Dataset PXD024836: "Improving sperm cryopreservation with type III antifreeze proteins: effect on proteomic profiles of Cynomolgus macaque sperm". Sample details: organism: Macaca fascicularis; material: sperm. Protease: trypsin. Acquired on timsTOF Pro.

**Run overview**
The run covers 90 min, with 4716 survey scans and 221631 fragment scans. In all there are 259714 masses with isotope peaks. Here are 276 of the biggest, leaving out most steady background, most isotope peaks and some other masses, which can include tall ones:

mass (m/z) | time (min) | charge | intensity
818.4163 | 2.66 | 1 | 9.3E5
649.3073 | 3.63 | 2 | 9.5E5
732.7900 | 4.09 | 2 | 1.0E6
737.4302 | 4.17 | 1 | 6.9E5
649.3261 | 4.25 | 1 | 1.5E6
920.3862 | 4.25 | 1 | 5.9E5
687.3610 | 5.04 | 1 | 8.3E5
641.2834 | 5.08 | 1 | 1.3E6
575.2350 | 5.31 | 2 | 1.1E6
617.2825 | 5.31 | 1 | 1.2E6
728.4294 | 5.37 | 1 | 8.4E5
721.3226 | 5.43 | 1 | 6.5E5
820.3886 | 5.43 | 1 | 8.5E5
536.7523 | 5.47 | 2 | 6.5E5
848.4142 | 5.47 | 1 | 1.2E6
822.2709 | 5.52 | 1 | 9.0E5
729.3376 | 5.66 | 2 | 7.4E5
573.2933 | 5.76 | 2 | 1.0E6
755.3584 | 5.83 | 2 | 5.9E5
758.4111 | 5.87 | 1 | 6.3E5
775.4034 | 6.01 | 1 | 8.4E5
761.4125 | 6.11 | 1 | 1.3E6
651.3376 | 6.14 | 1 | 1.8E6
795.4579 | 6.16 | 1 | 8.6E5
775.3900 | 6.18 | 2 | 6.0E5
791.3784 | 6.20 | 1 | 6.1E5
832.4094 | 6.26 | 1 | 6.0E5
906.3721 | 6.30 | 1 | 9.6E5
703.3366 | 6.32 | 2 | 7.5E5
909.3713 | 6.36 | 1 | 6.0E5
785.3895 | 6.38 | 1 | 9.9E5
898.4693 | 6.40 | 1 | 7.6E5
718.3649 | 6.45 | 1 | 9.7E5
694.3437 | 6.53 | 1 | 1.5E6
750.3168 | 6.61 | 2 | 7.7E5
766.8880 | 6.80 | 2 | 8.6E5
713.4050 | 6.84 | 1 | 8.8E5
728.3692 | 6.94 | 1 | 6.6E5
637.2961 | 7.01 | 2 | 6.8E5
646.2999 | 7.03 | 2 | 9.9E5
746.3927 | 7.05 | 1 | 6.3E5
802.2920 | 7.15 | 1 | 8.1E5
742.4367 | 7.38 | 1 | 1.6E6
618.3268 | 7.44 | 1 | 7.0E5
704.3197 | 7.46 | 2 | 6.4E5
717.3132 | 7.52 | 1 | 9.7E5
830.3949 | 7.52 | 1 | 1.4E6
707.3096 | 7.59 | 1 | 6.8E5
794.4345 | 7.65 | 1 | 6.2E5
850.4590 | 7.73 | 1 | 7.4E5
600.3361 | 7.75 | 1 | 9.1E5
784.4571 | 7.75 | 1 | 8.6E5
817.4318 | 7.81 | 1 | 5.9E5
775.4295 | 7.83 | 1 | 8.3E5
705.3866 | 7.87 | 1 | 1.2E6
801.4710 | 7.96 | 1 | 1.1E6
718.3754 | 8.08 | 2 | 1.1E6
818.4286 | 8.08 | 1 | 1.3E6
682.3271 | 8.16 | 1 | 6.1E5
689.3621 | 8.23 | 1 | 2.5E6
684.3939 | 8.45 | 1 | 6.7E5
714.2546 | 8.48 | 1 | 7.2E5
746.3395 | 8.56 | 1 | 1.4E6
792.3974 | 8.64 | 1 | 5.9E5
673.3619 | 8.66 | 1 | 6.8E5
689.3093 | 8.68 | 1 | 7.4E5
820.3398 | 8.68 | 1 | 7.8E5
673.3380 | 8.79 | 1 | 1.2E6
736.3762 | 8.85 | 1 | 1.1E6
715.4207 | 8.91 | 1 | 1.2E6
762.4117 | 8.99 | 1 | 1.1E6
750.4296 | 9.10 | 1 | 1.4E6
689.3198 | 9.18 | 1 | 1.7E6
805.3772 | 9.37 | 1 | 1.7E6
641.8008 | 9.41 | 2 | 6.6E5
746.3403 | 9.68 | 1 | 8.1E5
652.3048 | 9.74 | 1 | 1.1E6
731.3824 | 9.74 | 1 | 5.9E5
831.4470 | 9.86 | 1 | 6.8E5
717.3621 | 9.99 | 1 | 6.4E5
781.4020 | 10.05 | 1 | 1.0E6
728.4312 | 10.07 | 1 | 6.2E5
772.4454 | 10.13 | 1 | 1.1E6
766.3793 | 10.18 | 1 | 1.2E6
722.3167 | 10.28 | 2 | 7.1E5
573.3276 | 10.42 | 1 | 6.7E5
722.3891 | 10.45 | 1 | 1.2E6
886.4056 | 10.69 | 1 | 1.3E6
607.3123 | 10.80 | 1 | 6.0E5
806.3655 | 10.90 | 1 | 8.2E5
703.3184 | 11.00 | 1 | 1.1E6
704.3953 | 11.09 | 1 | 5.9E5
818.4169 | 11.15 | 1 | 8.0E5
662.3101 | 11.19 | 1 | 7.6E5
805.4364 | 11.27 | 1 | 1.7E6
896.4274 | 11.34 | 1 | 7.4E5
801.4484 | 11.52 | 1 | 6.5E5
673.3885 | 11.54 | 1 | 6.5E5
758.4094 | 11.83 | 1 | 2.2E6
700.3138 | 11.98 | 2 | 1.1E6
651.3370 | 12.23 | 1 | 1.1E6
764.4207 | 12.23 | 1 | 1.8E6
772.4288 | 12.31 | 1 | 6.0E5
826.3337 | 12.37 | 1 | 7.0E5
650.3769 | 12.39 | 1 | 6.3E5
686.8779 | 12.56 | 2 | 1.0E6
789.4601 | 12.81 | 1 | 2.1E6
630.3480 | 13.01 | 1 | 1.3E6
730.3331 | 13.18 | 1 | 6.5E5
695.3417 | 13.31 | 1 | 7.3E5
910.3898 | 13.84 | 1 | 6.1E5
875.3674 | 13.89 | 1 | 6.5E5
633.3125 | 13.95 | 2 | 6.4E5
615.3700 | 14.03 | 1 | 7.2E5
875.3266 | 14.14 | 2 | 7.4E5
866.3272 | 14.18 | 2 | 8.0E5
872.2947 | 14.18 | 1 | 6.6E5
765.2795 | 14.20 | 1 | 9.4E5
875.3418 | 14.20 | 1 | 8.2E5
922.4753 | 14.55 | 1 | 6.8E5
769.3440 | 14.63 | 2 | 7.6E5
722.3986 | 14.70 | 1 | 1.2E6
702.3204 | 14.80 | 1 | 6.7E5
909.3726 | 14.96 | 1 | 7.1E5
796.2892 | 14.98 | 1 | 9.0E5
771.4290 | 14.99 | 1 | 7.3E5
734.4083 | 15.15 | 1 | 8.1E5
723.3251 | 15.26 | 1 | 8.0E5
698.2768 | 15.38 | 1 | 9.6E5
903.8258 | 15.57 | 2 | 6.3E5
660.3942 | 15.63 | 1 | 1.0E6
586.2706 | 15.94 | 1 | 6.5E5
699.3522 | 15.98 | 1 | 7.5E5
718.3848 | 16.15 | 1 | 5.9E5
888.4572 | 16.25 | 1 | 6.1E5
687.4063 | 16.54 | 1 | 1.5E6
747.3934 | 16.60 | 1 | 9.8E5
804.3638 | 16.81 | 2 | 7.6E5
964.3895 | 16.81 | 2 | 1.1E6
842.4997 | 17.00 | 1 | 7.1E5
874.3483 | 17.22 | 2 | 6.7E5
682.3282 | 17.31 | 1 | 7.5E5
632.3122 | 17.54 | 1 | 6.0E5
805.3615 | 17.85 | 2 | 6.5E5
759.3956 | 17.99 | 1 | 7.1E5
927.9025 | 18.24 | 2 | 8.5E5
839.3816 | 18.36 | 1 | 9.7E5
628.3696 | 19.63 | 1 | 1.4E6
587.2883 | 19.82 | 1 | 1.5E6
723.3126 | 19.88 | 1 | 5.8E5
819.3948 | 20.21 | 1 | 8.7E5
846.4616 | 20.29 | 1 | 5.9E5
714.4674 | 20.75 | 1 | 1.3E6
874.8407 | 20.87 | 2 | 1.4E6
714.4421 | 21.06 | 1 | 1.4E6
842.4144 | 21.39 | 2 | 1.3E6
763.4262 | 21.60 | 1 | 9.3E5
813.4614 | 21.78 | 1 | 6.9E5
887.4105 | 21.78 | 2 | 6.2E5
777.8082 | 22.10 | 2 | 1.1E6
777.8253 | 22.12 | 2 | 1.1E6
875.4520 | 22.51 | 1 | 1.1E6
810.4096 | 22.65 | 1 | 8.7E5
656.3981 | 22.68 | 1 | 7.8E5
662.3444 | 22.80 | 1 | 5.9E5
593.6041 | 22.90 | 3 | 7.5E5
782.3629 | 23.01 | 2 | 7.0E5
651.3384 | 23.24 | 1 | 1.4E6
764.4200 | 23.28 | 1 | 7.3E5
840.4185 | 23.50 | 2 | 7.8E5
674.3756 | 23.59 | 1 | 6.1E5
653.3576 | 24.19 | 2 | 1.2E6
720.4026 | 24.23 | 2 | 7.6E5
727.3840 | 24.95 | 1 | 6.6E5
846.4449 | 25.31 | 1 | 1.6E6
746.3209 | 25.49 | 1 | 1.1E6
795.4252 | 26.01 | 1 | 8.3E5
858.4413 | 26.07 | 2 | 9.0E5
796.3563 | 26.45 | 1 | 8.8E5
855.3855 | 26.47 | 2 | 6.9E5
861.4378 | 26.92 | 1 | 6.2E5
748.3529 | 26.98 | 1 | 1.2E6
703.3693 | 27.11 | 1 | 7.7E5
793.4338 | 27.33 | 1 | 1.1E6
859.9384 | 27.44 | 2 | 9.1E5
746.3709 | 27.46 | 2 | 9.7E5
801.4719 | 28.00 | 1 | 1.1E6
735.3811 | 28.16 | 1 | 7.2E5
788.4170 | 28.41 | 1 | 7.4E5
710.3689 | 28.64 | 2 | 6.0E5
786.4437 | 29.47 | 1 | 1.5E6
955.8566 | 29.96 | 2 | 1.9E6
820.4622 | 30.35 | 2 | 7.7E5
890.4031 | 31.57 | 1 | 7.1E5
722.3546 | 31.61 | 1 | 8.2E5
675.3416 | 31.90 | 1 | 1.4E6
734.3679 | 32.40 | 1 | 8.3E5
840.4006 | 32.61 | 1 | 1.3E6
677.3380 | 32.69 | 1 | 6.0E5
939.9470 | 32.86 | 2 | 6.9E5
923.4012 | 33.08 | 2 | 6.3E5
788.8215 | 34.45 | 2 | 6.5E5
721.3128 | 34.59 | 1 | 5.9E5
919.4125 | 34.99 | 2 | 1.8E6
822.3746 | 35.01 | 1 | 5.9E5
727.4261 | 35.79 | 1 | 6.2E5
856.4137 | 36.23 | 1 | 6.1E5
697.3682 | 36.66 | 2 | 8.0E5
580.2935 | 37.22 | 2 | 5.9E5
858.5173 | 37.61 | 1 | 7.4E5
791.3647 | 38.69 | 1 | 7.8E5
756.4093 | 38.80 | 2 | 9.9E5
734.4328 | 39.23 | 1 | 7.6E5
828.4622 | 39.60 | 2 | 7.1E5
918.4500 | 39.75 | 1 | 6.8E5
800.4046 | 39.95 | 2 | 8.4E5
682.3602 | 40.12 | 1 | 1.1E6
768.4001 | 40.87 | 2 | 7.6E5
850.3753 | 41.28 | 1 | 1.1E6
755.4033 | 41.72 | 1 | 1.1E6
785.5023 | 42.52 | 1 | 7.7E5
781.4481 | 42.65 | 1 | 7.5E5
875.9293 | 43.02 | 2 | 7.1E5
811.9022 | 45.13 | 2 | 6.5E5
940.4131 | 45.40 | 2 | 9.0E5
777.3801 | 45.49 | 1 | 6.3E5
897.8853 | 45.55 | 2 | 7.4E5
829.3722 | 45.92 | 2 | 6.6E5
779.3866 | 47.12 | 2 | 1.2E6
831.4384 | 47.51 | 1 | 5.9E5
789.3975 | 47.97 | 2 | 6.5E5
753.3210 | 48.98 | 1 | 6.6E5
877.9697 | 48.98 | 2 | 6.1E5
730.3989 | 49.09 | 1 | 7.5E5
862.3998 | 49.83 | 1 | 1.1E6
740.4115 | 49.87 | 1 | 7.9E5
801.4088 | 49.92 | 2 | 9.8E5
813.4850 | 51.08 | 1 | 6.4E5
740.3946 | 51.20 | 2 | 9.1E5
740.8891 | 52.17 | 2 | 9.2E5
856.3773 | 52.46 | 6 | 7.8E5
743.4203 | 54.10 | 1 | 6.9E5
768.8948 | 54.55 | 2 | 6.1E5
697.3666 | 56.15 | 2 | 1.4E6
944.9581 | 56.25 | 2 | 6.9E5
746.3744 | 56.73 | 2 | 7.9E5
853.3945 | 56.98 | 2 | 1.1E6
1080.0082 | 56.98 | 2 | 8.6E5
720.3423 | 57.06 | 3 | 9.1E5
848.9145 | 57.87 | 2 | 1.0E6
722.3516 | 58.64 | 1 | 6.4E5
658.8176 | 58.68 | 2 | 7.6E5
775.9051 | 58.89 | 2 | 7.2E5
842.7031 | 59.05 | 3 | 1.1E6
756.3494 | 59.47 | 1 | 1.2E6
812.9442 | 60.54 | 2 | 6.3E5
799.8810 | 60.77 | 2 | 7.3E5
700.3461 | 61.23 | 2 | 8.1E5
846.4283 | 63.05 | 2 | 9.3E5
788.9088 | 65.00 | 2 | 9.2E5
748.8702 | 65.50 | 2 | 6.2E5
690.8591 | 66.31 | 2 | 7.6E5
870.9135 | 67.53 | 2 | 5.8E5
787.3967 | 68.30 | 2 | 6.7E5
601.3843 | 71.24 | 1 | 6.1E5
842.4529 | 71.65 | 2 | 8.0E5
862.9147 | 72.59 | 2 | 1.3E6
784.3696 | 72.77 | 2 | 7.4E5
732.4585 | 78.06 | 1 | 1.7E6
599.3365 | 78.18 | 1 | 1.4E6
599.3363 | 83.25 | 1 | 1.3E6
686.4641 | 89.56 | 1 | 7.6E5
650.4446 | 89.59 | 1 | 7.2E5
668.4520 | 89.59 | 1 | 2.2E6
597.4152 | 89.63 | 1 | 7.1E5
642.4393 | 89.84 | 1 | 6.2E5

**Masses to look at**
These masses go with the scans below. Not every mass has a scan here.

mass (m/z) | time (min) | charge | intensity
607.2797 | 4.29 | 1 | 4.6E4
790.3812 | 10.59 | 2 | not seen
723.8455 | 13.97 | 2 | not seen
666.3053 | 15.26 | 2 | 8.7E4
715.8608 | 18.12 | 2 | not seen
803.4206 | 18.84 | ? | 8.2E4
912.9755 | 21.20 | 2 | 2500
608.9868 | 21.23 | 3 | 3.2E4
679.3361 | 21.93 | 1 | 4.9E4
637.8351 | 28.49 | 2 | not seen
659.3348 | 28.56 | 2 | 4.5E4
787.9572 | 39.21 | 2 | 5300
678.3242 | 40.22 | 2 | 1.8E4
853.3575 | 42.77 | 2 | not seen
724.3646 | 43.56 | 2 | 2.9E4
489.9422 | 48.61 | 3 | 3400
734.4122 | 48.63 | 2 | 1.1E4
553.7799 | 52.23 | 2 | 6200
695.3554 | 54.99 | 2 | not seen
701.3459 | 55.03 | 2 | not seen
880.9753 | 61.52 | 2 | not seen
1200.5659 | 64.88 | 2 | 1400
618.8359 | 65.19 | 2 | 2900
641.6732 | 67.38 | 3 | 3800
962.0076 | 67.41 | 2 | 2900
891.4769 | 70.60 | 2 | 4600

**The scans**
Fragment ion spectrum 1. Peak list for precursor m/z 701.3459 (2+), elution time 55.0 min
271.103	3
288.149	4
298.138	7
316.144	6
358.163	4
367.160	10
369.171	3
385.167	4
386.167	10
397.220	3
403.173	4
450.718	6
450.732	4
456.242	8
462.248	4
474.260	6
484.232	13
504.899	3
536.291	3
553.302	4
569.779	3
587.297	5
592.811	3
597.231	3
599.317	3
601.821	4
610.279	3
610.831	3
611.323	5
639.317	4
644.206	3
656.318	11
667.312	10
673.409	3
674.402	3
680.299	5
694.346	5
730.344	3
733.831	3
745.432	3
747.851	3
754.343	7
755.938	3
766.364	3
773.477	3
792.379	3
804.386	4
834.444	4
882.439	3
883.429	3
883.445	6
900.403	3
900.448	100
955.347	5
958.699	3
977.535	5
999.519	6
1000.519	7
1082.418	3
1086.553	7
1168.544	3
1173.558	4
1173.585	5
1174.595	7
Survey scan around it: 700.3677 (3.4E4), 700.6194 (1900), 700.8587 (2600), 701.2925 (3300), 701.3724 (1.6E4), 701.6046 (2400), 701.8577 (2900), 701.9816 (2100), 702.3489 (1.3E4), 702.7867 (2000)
Top candidate: DISSVPFGHLDSK (99%)
Ions assigned:
| m/z | ion |
|---|---|
| 288.149 | a3 |
| 298.138 | b3-H2O |
| 316.144 | b3 |
| 385.167 | b4-H2O |
| 403.173 | b4 |
| 450.732 | y8++ |
| 462.248 | y4 |
| 484.232 | b5-H2O |
| 587.297 | y11++ |
| 599.317 | y5 |
| 639.317 | y6-NH3 |
| 667.312 | int PFGHLD |
| 882.439 | y8-H2O |
| 883.429 | y8-NH3 |
| 900.448 | y8 |
| 999.519 | y9 |
| 1000.519 | y9 M+1 |
| 1086.553 | y10 |
| 1168.544 | b11 |
| 1173.585 | y11 |

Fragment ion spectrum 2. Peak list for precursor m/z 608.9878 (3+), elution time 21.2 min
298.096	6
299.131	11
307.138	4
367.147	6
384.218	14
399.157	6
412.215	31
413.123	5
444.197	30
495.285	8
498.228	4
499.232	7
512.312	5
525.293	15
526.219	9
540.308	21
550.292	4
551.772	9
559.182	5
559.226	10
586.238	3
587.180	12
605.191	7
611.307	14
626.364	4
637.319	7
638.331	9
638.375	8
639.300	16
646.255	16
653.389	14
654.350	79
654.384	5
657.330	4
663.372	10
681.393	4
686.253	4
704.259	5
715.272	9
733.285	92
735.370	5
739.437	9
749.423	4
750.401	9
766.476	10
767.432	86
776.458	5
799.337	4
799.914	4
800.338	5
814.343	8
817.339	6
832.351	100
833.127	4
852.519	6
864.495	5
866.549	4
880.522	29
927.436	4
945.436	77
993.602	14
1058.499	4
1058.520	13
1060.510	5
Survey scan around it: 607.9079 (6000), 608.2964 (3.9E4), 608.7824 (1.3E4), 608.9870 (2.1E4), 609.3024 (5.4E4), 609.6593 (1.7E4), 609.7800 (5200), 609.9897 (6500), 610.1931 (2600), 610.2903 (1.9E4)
Top candidate: NLKPSNIILVSSDHC[+57.0215]K (99%)
Ions assigned:
| m/z | ion |
|---|---|
| 298.096 | int HC[+57.0215] |
| 299.131 | int PSN |
| 307.138 | y2 |
| 367.147 | y6++ |
| 384.218 | b7++ |
| 412.215 | int PSNI |
| 413.123 | int DHC[+57.0215] |
| 444.197 | y3 |
| 512.312 | a5 |
| 540.308 | b5 |
| 559.226 | y4 |
| 637.319 | b6-NH3 |
| 646.255 | y5 |
| 654.350 | b6 |
| 715.272 | y6-H2O |
| 733.285 | y6 |
| 735.370 | y13++ |
| 739.437 | a7 |
| 749.423 | b7-H2O |
| 750.401 | b7-NH3 |
| 767.432 | b7 |
| 814.343 | y7-H2O |
| 832.351 | y7 |
| 852.519 | a8 |
| 880.522 | b8 |
| 945.436 | y8 |
| 993.602 | b9 |
| 1058.520 | y9 |

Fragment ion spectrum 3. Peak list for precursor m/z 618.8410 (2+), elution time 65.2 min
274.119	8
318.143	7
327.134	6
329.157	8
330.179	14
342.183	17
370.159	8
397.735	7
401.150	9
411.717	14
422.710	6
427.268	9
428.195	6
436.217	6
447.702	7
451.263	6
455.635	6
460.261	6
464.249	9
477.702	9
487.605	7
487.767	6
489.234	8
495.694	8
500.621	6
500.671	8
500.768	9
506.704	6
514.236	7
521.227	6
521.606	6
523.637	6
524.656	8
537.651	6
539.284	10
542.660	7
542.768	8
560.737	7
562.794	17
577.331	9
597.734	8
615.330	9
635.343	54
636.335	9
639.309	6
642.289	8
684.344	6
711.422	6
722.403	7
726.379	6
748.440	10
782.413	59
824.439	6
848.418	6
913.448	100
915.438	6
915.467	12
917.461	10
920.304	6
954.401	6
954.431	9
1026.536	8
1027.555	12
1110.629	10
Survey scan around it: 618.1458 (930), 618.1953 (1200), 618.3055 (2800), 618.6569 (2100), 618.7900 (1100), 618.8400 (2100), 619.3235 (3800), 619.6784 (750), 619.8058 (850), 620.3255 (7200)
Top candidate: LPIMFPSLYR (99%)
Ions assigned:
| m/z | ion |
|---|---|
| 342.183 | int PIM |
| 451.263 | y3 |
| 635.343 | y5 |
| 782.413 | y6 |
| 913.448 | y7 |
| 1026.536 | y8 |

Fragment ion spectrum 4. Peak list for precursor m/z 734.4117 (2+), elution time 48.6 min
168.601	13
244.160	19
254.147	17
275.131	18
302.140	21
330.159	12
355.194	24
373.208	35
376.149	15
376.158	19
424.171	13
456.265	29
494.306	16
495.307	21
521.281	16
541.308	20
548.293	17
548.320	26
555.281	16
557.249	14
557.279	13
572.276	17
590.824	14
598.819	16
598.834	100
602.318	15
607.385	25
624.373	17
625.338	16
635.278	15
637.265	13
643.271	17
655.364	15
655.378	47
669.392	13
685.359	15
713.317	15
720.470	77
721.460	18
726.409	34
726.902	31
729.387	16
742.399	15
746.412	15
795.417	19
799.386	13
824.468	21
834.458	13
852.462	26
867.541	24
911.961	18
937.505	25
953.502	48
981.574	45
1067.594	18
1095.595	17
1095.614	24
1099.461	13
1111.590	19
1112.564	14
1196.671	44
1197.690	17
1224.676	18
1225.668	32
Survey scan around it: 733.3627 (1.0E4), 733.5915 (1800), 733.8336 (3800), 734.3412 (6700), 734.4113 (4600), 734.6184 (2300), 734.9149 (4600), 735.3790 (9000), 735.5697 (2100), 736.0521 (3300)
Top candidate: SAITNNFLLHLPK (99%)
Ions assigned:
| m/z | ion |
|---|---|
| 244.160 | y2 |
| 254.147 | b3-H2O |
| 355.194 | b4-H2O |
| 373.208 | b4 |
| 376.158 | int NNF |
| 494.306 | y4 |
| 548.320 | y9++ |
| 598.834 | y10++ |
| 607.385 | y5 |
| 655.378 | y11++ |
| 720.470 | y6 |
| 867.541 | y7 |
| 981.574 | y8 |
| 1095.614 | y9 |
| 1111.590 | b10 |
| 1196.671 | y10 |
| 1224.676 | b11 |

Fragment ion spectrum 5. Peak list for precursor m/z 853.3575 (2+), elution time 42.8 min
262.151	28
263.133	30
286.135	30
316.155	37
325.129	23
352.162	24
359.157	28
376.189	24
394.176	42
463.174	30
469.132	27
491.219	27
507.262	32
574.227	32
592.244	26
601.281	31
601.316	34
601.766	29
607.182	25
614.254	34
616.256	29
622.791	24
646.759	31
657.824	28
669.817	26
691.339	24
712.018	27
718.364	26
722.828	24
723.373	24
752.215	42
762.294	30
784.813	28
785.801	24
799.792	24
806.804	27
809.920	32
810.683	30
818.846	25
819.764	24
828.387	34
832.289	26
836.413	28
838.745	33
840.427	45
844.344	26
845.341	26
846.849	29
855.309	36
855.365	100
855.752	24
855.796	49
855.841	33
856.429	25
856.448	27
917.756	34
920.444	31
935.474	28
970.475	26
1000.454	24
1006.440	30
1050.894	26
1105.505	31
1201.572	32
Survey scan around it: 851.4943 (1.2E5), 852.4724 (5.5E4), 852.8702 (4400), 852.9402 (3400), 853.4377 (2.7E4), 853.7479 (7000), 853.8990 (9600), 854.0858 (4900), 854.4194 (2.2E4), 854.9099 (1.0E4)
Top candidate: EEQGFDFSFQDNSR (35%)
Ions assigned:
| m/z | ion |
|---|---|
| 262.151 | y2 |
| 359.157 | a3 |
| 376.189 | y3 |
| 491.219 | y4 |
| 601.281 | y5-H2O |
| 844.344 | prec-H2O++ |
| 1000.454 | y8 |

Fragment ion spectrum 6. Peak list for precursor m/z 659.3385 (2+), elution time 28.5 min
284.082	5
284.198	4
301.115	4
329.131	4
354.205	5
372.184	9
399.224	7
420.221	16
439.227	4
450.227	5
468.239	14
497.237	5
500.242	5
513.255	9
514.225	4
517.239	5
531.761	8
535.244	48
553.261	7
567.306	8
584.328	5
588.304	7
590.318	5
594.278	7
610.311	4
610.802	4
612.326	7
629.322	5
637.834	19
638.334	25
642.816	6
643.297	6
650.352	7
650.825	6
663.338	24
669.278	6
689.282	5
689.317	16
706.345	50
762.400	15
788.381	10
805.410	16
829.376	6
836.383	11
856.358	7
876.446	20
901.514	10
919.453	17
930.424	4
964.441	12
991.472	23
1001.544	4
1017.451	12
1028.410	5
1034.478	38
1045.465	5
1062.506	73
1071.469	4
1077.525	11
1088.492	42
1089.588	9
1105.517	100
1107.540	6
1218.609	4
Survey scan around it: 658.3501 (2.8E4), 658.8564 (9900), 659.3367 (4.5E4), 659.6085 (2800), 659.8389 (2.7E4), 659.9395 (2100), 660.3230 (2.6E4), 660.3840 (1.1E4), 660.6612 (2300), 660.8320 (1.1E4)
Top candidate: VIADNVK[+43.0058]DWSK (90%)
Ions assigned:
| m/z | ion |
|---|---|
| 284.198 | b3 |
| 399.224 | b4 |
| 420.221 | y3 |
| 500.242 | int DNVK[+43.0058] |
| 513.255 | b5 |
| 517.239 | y4-H2O |
| 535.244 | y4 |
| 553.261 | y9++ |
| 612.326 | b6 |
| 650.825 | prec-NH3++ |
| 689.317 | y5-NH3 |
| 706.345 | y5 |
| 788.381 | y6-NH3 |
| 805.410 | y6 |
| 919.453 | y7 |
| 1017.451 | y8-NH3 |
| 1034.478 | y8 |
| 1088.492 | y9-NH3 |
| 1105.517 | y9 |
| 1218.609 | y10 |

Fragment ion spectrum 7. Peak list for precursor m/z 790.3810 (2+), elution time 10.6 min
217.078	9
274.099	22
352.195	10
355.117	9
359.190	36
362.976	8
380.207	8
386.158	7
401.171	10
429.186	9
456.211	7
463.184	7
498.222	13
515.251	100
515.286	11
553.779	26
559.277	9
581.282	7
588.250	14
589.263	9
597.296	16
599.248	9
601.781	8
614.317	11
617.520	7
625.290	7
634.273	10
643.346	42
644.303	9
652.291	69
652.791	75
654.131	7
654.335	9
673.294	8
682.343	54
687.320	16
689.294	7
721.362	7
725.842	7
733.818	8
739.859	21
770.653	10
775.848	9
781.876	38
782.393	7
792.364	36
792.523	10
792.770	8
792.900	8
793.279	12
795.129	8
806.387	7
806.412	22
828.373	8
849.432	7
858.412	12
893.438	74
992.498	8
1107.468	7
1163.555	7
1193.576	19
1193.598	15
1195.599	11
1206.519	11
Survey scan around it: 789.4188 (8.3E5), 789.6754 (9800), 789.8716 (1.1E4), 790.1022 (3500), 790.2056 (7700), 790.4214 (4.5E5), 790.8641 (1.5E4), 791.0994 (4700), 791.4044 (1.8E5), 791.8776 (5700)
Top candidate: TDGISNVSYKPNER (99%)
Ions assigned:
| m/z | ion |
|---|---|
| 217.078 | b2 |
| 274.099 | b3 |
| 401.171 | y3-NH3 |
| 456.211 | b5-H2O |
| 498.222 | y4-NH3 |
| 515.251 | y4 |
| 553.779 | y9++ |
| 588.250 | b6 |
| 597.296 | y10++ |
| 643.346 | y5 |
| 682.343 | y12++ |
| 687.320 | b7 |
| 739.859 | y13++ |
| 781.876 | prec-NH3++ |
| 806.412 | y6 |
| 893.438 | y7 |
| 992.498 | y8 |
| 1193.598 | y10 |

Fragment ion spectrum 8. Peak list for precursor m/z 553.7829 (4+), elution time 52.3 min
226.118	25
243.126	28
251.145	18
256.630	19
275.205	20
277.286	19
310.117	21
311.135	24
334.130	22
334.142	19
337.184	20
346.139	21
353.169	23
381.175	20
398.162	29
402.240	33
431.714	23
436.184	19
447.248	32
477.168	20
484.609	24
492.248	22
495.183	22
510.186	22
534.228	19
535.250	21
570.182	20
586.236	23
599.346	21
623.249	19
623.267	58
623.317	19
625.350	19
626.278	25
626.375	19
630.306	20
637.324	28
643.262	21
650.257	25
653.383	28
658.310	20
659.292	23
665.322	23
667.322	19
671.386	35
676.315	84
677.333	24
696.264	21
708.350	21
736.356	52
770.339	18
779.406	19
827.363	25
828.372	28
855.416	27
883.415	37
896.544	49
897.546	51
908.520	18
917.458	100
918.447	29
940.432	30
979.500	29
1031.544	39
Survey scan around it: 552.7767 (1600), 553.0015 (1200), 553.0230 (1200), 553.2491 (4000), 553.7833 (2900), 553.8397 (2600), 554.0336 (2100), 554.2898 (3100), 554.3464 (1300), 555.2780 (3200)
Top candidate: LEGFAN[+0.9840]GHLEILGAINDGDKK (65%)
Ions assigned:
| m/z | ion |
|---|---|
| 226.118 | y6+++ |
| 275.205 | y2 |
| 447.248 | y4 |
| 535.250 | b10++ |
| 658.310 | y6-H2O |
| 659.292 | y6-NH3 |
| 676.315 | y6 |
| 827.363 | b8 |
| 917.458 | y9 |
| 940.432 | b9 |

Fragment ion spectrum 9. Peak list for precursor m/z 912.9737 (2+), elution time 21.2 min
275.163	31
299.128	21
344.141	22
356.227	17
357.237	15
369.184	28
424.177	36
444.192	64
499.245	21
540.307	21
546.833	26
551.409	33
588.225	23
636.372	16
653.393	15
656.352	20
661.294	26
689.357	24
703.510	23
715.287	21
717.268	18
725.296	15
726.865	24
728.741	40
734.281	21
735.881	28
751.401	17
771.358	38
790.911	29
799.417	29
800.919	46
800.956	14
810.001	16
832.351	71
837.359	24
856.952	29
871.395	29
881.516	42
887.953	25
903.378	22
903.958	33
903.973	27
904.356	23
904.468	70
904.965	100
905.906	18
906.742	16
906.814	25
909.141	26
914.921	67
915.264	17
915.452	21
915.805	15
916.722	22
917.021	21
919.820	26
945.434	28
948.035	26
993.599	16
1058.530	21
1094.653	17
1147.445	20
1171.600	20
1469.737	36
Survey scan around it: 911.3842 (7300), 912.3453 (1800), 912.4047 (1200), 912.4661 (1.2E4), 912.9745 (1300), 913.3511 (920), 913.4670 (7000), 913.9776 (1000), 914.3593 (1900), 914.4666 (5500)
Same neutral mass as scan 2, in a different charge state and at about the same time. Shared peaks include that scan's b5, b9, y3, y7, y8 and y9.
Top candidate: NLKPSNIILVSSDHC[+57.0215]K (99%)
Ions assigned:
| m/z | ion |
|---|---|
| 356.227 | b3 |
| 444.192 | y3 |
| 540.307 | b5 |
| 546.833 | b10++ |
| 715.287 | y6-H2O |
| 726.865 | y13-NH3++ |
| 751.401 | b14-NH3++ |
| 790.911 | y14-NH3++ |
| 799.417 | y14++ |
| 832.351 | y7 |
| 903.973 | prec-H2O++ |
| 904.468 | prec-NH3++ |
| 904.965 | prec-NH3++ M+1 |
| 945.434 | y8 |
| 993.599 | b9 |
| 1058.530 | y9 |
| 1171.600 | y10 |
| 1469.737 | y13 |

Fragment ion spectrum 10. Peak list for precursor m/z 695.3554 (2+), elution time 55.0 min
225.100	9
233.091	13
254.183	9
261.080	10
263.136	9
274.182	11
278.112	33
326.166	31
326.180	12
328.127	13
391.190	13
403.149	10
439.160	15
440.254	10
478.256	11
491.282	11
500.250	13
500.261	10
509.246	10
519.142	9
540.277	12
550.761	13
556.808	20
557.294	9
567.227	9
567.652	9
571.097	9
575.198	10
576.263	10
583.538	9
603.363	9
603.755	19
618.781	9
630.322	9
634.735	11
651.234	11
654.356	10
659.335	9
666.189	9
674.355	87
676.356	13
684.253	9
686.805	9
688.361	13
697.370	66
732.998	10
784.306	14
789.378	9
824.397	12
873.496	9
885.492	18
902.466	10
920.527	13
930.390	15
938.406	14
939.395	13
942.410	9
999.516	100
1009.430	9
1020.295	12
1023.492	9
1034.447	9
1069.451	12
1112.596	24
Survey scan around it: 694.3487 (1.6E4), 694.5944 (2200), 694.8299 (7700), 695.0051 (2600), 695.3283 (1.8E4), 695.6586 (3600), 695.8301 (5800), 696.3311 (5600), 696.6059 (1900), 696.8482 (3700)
Top candidate: YNLPLDPASPFR (85%)
Ions assigned:
| m/z | ion |
|---|---|
| 261.080 | b2-NH3 |
| 278.112 | b2 |
| 326.166 | int PLD |
| 391.190 | b3 |
| 500.261 | y9++ |
| 556.808 | y10++ |
| 674.355 | y6 |
| 789.378 | y7 |
| 902.466 | y8 |
| 999.516 | y9 |
| 1112.596 | y10 |

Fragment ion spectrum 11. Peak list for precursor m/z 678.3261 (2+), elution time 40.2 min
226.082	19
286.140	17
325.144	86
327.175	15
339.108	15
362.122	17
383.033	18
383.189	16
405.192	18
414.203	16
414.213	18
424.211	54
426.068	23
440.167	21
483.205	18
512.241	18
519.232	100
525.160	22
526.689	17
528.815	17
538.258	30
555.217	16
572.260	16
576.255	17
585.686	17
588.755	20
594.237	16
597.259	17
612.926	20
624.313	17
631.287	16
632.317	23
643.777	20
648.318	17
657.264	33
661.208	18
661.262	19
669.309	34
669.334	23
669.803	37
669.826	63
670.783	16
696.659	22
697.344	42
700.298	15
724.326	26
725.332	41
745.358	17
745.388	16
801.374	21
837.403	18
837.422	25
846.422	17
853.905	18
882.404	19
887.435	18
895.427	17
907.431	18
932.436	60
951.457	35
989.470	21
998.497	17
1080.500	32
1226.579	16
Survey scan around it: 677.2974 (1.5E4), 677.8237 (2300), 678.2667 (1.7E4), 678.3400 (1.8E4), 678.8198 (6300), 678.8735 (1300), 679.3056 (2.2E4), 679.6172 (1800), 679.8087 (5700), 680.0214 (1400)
Top candidate: QD[-18.0106]VVNWLNEEK (85%)
Ions assigned:
| m/z | ion |
|---|---|
| 226.082 | b2 |
| 325.144 | b3 |
| 405.192 | y3 |
| 424.211 | b4 |
| 519.232 | y4 |
| 538.258 | b5 |
| 632.317 | y5 |
| 669.334 | prec-H2O++ |
| 669.826 | prec-NH3++ |
| 724.326 | b6 |
| 801.374 | y6-NH3 |
| 837.422 | b7 |
| 932.436 | y7 |
| 951.457 | b8 |
| 1080.500 | b9 |

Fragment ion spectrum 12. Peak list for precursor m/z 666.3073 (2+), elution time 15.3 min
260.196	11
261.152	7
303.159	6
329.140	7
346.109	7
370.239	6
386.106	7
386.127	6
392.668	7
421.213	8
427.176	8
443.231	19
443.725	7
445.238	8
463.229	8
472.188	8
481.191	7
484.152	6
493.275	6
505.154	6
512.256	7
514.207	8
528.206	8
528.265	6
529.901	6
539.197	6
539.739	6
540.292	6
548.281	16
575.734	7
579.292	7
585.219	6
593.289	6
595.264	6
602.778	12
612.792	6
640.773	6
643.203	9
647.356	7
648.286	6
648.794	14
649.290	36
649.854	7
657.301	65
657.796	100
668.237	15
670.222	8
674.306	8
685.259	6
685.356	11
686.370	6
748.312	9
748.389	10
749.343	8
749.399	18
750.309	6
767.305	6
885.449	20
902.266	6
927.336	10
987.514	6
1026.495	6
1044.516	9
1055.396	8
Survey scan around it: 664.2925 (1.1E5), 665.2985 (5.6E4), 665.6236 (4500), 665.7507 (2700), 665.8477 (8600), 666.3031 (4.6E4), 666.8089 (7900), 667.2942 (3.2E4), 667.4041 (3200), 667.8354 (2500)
Top candidate: QC[+57.0215]GTHTVC[+57.0215]QLK (99%)
Ions assigned:
| m/z | ion |
|---|---|
| 260.196 | y2 |
| 346.109 | b3 |
| 370.239 | y3-H2O |
| 392.668 | b7++ |
| 443.231 | y7++ |
| 528.206 | b9-NH3++ |
| 548.281 | y4 |
| 593.289 | y10-H2O++ |
| 647.356 | y5 |
| 657.301 | prec-H2O++ |
| 657.796 | prec-NH3++ |
| 668.237 | b6-NH3 |
| 685.259 | b6 |
| 748.389 | y6 |
| 767.305 | b7-NH3 |
| 885.449 | y7 |
| 927.336 | b8-NH3 |
| 1026.495 | y9-NH3 |
| 1055.396 | b9-NH3 |

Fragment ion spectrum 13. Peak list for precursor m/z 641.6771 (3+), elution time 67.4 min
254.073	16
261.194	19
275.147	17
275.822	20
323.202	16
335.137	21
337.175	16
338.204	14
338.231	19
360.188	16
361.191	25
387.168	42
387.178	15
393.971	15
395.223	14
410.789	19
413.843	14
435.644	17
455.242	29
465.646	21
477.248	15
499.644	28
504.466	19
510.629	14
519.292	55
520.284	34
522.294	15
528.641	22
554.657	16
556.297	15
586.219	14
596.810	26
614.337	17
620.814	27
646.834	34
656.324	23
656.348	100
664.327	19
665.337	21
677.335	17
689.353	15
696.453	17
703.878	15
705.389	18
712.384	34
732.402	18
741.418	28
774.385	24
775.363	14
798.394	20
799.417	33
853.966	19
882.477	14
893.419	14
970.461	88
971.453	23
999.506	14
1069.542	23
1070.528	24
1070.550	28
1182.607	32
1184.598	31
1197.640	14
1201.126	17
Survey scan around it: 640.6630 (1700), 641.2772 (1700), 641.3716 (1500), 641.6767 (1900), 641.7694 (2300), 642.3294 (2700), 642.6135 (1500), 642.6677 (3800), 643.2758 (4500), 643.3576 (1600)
Top candidate: SEGLILQLVGDAAHPQFK (90%)
Ions assigned:
| m/z | ion |
|---|---|
| 519.292 | y4 |
| 646.834 | y12-H2O++ |
| 656.348 | y5 |
| 703.878 | y13-NH3++ |
| 712.384 | y13++ |
| 741.418 | b7 |
| 853.966 | y16++ |
| 970.461 | y9 |
| 1069.542 | y10 |
| 1070.550 | y10 M+1 |
| 1182.607 | y11 |

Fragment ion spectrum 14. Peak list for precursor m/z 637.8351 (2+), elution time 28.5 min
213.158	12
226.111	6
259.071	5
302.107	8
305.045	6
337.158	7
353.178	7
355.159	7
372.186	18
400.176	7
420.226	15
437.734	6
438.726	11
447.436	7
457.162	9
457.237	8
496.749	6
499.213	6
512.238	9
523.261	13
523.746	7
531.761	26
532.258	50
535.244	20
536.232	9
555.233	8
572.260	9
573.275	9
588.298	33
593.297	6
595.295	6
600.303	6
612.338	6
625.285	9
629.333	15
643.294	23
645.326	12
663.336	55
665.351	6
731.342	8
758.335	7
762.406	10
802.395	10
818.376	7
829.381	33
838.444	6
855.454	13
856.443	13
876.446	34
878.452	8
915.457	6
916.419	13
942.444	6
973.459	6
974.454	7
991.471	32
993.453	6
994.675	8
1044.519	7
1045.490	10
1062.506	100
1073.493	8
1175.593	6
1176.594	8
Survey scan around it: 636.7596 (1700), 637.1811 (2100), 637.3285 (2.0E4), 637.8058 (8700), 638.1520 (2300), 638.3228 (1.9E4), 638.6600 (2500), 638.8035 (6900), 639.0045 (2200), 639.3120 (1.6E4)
Compared with scan 6, this peptide measures about 43.01 Da lighter. Recurring here: that scan's b6, y3 and y4. Shifted by that mass: scan 6's y5 to 663.336, y6 to 762.406, y7 to 876.446, y8 to 991.471, y9 to 1062.506.
Top candidate: VIADNVKDWSK (99%)
Ions assigned:
| m/z | ion |
|---|---|
| 213.158 | b2 |
| 400.176 | int ADNV |
| 420.226 | y3 |
| 438.726 | y7++ |
| 457.237 | int DNVK |
| 531.761 | y9++ |
| 535.244 | y4 |
| 588.298 | y10++ |
| 595.295 | b6-NH3 |
| 612.338 | b6 |
| 629.333 | prec-NH3++ |
| 645.326 | y5-H2O |
| 663.336 | y5 |
| 762.406 | y6 |
| 855.454 | b8 |
| 876.446 | y7 |
| 973.459 | y8-H2O |
| 974.454 | y8-NH3 |
| 991.471 | y8 |
| 1044.519 | y9-H2O |
| 1045.490 | y9-NH3 |
| 1062.506 | y9 |
| 1175.593 | y10 |
| 1176.594 | y10 M+1 |

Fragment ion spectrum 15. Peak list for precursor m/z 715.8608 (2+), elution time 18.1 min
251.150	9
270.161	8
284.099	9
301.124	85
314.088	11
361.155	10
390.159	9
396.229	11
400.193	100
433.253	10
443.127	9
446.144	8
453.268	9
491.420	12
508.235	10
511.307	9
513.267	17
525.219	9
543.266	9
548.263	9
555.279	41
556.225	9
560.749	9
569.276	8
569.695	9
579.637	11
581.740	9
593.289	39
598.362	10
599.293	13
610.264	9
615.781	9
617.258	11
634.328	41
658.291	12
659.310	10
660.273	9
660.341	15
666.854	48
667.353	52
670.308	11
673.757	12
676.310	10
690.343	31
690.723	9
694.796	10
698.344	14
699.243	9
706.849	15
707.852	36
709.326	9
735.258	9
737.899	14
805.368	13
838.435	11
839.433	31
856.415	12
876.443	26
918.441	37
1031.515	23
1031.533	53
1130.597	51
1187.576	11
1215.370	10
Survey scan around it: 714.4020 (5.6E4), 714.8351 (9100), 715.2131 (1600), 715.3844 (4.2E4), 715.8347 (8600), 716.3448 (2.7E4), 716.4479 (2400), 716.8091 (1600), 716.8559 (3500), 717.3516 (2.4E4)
Top candidate: YHVLIDDSQVNK (99%)
Ions assigned:
| m/z | ion |
|---|---|
| 301.124 | b2 |
| 400.193 | b3 |
| 634.328 | y11++ |
| 690.343 | y6 |
| 706.849 | prec-H2O++ |
| 805.368 | y7 |
| 856.415 | b7 |
| 918.441 | y8 |
| 1031.533 | y9 |
| 1130.597 | y10 |

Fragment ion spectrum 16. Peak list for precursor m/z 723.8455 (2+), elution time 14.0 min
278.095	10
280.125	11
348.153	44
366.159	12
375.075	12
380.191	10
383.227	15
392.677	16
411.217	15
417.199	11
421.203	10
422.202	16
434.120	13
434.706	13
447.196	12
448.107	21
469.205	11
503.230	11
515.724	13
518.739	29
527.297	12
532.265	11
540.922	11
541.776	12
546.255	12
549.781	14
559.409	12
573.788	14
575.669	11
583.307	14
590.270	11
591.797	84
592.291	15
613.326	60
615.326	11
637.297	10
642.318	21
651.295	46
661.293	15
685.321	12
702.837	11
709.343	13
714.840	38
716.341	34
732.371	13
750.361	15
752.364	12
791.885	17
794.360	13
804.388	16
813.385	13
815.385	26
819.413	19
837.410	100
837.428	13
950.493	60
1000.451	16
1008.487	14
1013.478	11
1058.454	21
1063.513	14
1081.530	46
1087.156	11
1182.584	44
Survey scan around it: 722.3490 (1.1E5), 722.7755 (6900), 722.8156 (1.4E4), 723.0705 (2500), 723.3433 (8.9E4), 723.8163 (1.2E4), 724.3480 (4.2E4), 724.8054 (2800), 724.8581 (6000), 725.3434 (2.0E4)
Top candidate: YTTMLSHSHLEK (99%)
Ions assigned:
| m/z | ion |
|---|---|
| 348.153 | b3-H2O |
| 366.159 | b3 |
| 380.191 | int HLE |
| 532.265 | y9-H2O++ |
| 591.797 | y10++ |
| 613.326 | y5 |
| 642.318 | y11++ |
| 714.840 | prec-H2O++ |
| 732.371 | y6-H2O |
| 819.413 | y7-H2O |
| 837.428 | y7 |
| 950.493 | y8 |
| 1058.454 | b9 |
| 1063.513 | y9-H2O |
| 1081.530 | y9 |
| 1182.584 | y10 |

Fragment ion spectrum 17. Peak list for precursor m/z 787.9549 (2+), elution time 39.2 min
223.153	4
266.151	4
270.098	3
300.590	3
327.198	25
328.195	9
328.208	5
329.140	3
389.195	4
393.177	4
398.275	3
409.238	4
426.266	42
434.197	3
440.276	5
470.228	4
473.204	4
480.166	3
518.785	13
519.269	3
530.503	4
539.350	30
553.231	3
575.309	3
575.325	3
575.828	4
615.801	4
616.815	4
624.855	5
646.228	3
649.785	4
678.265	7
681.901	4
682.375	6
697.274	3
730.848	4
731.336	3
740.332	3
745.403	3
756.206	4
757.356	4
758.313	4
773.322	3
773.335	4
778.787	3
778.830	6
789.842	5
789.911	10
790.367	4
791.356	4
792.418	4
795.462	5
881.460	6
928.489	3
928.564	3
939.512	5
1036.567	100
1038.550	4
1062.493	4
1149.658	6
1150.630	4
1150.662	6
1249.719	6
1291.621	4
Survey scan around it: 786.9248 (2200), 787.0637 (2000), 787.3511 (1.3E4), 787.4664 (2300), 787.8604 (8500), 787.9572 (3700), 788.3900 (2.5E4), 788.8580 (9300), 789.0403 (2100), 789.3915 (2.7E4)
Top candidate: NVIVIPGSITPSHIK (90%)
Ions assigned:
| m/z | ion |
|---|---|
| 327.198 | b3 |
| 409.238 | b4-NH3 |
| 426.266 | b4 |
| 518.785 | y10++ |
| 539.350 | b5 |
| 575.325 | y11++ |
| 575.828 | y11++ M+1 |
| 624.855 | y12++ |
| 682.375 | y6 |
| 795.462 | y7 |
| 939.512 | y9 |
| 1036.567 | y10 |
| 1149.658 | y11 |
| 1150.662 | y11 M+1 |

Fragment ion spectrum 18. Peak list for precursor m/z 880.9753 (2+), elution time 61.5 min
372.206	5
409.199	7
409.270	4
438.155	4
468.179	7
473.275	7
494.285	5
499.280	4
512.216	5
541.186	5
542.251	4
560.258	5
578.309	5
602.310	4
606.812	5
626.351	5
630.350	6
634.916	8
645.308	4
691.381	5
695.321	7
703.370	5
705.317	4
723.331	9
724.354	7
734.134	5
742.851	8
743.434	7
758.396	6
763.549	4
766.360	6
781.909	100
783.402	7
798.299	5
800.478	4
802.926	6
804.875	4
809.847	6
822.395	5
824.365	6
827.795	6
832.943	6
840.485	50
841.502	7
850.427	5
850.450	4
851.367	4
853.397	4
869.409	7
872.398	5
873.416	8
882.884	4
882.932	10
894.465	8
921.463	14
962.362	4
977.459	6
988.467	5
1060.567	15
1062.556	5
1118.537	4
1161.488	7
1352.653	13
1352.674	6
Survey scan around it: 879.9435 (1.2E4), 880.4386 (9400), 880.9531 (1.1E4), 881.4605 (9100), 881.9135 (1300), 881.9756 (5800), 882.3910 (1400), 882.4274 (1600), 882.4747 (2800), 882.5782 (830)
Top candidate: VVPIYEGYPLPSITGR (90%)
Ions assigned:
| m/z | ion |
|---|---|
| 473.275 | int VPIY |
| 630.350 | y6 |
| 723.331 | int PIYEGY |
| 743.434 | y7 |
| 758.396 | b7 |
| 781.909 | y14++ |
| 840.485 | y8 |
| 921.463 | b8 |
| 1060.567 | y10 |
| 1352.674 | y12 |

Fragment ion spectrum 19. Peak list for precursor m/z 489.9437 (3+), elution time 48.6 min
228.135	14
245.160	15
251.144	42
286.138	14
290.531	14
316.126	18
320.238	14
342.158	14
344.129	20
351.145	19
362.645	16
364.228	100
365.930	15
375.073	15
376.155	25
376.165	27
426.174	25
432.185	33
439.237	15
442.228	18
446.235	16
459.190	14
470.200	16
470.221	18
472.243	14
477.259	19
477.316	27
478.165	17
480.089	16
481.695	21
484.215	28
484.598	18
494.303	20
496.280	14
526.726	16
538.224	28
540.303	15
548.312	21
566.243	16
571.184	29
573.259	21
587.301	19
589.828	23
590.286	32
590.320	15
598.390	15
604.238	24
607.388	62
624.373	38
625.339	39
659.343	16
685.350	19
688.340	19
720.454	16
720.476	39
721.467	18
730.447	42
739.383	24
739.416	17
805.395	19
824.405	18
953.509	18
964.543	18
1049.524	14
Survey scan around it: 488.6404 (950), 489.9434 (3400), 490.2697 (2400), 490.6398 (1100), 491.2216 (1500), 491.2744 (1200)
The same neutral mass as scan 4, at another charge and at about the same time. Shared peaks include scan 4's y4, y5, y6 and y9++.
Top candidate: SAITNNFLLHLPK (90%)
Ions assigned:
| m/z | ion |
|---|---|
| 470.221 | b5-NH3 |
| 494.303 | y4 |
| 548.312 | y9++ |
| 589.828 | y10-H2O++ |
| 590.320 | y10-NH3++ |
| 607.388 | y5 |
| 720.476 | y6 |
| 964.543 | y8-NH3 |

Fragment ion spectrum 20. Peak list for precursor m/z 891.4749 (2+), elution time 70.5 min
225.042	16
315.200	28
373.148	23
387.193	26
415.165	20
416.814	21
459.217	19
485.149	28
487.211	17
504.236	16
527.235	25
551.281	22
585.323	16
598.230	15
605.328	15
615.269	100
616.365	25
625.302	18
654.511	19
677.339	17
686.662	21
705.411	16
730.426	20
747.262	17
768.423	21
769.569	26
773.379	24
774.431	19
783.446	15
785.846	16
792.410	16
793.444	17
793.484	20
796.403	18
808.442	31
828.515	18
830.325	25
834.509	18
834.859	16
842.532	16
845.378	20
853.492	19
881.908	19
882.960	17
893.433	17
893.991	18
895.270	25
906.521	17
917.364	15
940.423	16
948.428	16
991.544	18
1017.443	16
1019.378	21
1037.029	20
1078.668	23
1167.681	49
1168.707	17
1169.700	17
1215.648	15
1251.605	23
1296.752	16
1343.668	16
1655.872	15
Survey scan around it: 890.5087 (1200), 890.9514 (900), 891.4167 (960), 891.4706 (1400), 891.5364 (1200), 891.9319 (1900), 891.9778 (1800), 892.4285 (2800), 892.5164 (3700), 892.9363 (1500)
Top candidate: GNSGGIQ[+0.9840]PDLLISLTAPK (25%); else GN[+0.9840]SGGIQPDLLISLTAPK (25%)
Localization is not certain.
Ions assigned (first sequence):
| m/z | ion |
|---|---|
| 315.200 | y3 |
| 373.148 | b5 |
| 615.269 | b7 |
| 616.365 | y6 |
| 705.411 | y13++ |
| 842.532 | y8 |
| 882.960 | prec-NH3++ |
| 940.423 | b10 |
| 1167.681 | y11 |
| 1296.752 | y12 |

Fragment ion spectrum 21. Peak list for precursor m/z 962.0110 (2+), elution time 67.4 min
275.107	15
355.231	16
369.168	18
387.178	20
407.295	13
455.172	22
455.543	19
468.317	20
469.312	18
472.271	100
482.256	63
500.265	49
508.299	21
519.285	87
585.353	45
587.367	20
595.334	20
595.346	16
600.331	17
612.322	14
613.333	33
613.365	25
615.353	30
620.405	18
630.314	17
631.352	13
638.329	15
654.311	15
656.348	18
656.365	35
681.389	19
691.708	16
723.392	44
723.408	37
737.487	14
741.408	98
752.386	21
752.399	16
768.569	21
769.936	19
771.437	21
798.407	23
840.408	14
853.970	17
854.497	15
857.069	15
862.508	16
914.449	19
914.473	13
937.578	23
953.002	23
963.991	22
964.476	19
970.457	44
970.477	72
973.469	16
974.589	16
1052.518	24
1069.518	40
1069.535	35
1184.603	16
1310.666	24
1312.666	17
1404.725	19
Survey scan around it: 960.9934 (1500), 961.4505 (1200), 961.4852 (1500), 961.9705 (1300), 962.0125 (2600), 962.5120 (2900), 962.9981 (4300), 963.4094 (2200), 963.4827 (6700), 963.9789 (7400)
Same neutral mass as scan 13, at another charge and at about the same time. Recurring here: scan 13's b7, y4, y5, y9, y10 and y16++.
Top candidate: SEGLILQLVGDAAHPQFK (90%)
Ions assigned:
| m/z | ion |
|---|---|
| 355.231 | int ILQ |
| 369.168 | b4-H2O |
| 387.178 | b4 |
| 468.317 | int LILQ |
| 472.271 | a5 |
| 482.256 | b5-H2O |
| 500.265 | b5 |
| 519.285 | y4 |
| 585.353 | a6 |
| 595.346 | b6-H2O |
| 613.365 | b6 |
| 656.348 | y5 |
| 723.408 | b7-H2O |
| 741.408 | b7 |
| 798.407 | y7 |
| 853.970 | y16++ |
| 854.497 | b8 |
| 953.002 | prec-H2O++ |
| 970.477 | y9 |
| 1052.518 | y10-NH3 |
| 1069.535 | y10 |
| 1310.666 | y12 |
| 1404.725 | b14 |

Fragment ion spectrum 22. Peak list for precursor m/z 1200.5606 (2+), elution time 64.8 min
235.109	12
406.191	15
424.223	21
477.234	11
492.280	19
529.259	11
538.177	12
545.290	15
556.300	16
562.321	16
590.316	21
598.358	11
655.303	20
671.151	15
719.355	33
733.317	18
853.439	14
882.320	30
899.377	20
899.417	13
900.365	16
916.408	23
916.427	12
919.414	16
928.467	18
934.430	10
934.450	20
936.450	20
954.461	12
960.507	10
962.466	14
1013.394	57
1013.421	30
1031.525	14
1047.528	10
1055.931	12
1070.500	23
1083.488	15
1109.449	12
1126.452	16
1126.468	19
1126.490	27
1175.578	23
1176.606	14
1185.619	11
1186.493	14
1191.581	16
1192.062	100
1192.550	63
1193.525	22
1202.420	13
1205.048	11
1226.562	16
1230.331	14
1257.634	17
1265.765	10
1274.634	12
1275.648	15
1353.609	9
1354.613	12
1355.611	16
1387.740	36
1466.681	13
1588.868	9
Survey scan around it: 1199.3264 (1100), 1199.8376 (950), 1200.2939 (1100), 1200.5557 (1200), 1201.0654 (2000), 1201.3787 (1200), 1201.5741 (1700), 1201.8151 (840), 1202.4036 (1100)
Top candidate: EIYALENTLQVLNSC[+57.0215]NNNYK (98%)
Ions assigned:
| m/z | ion |
|---|---|
| 406.191 | b3 |
| 424.223 | y3 |
| 477.234 | b4 |
| 562.321 | a5 |
| 590.316 | b5 |
| 719.355 | b6 |
| 899.377 | y7 |
| 916.427 | b8-H2O |
| 934.450 | b8 |
| 962.466 | y16++ |
| 1013.421 | y8 |
| 1047.528 | b9 |
| 1070.500 | y18-H2O++ |
| 1109.449 | y9-NH3 |
| 1126.490 | y9 |
| 1175.578 | b10 |
| 1191.581 | prec-H2O++ |
| 1192.062 | prec-NH3++ |
| 1257.634 | b11-NH3 |
| 1353.609 | y11 |
| 1354.613 | y11 M+1 |
| 1355.611 | y11 M+2 |
| 1387.740 | b12 |
| 1466.681 | y12 |

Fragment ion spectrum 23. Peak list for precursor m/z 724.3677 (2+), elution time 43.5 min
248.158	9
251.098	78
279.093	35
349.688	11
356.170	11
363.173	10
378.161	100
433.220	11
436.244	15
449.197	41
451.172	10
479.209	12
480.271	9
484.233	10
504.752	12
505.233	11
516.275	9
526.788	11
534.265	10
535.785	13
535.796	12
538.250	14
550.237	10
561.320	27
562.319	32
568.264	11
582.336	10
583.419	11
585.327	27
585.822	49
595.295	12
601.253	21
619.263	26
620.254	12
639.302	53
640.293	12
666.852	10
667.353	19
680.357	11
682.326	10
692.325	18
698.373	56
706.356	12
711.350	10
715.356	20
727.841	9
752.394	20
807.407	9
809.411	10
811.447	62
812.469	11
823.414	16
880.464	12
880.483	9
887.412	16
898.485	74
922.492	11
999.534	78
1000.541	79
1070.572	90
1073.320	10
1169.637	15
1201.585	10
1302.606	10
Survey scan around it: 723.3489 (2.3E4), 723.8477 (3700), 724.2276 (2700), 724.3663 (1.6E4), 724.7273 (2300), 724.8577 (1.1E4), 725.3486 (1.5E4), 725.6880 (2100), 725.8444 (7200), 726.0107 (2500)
Top candidate: DYVATSIHEAITK (99%)
Ions assigned:
| m/z | ion |
|---|---|
| 248.158 | y2 |
| 251.098 | a2 |
| 279.093 | b2 |
| 349.688 | y6++ |
| 378.161 | b3 |
| 449.197 | b4 |
| 526.788 | y10-H2O++ |
| 535.796 | y10++ |
| 550.237 | b5 |
| 561.320 | y5 |
| 585.327 | y11++ |
| 619.263 | b6-H2O |
| 666.852 | y12++ |
| 680.357 | y6-H2O |
| 698.373 | y6 |
| 715.356 | prec-H2O++ |
| 811.447 | y7 |
| 880.483 | y8-H2O |
| 887.412 | b8 |
| 898.485 | y8 |
| 999.534 | y9 |
| 1000.541 | y9 M+1 |
| 1070.572 | y10 |
| 1169.637 | y11 |

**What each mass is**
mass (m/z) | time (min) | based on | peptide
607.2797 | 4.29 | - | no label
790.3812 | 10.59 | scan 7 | TDGISNVSYKPNER
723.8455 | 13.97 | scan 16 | YTTMLSHSHLEK
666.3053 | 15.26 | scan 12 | QC[+57.0215]GTHTVC[+57.0215]QLK
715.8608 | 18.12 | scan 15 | YHVLIDDSQVNK
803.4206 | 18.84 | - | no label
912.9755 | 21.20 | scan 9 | NLKPSNIILVSSDHC[+57.0215]K
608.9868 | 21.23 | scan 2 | NLKPSNIILVSSDHC[+57.0215]K
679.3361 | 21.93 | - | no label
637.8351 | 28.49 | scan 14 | VIADNVKDWSK
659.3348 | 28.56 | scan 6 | VIADNVK[+43.0058]DWSK
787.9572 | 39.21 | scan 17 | NVIVIPGSITPSHIK
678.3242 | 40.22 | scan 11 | QD[-18.0106]VVNWLNEEK
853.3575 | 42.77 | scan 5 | EEQGFDFSFQDNSR (only a guess)
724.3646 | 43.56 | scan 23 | DYVATSIHEAITK
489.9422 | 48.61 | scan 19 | SAITNNFLLHLPK
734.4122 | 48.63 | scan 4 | SAITNNFLLHLPK
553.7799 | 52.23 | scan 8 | LEGFAN[+0.9840]GHLEILGAINDGDKK (uncertain)
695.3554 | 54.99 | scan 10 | YNLPLDPASPFR
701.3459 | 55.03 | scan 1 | DISSVPFGHLDSK
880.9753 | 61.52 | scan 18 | VVPIYEGYPLPSITGR
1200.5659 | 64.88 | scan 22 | EIYALENTLQVLNSC[+57.0215]NNNYK
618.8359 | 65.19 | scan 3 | LPIMFPSLYR
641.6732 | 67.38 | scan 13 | SEGLILQLVGDAAHPQFK
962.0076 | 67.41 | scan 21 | SEGLILQLVGDAAHPQFK
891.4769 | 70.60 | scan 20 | GNSGGIQ[+0.9840]PDLLISLTAPK (only a guess)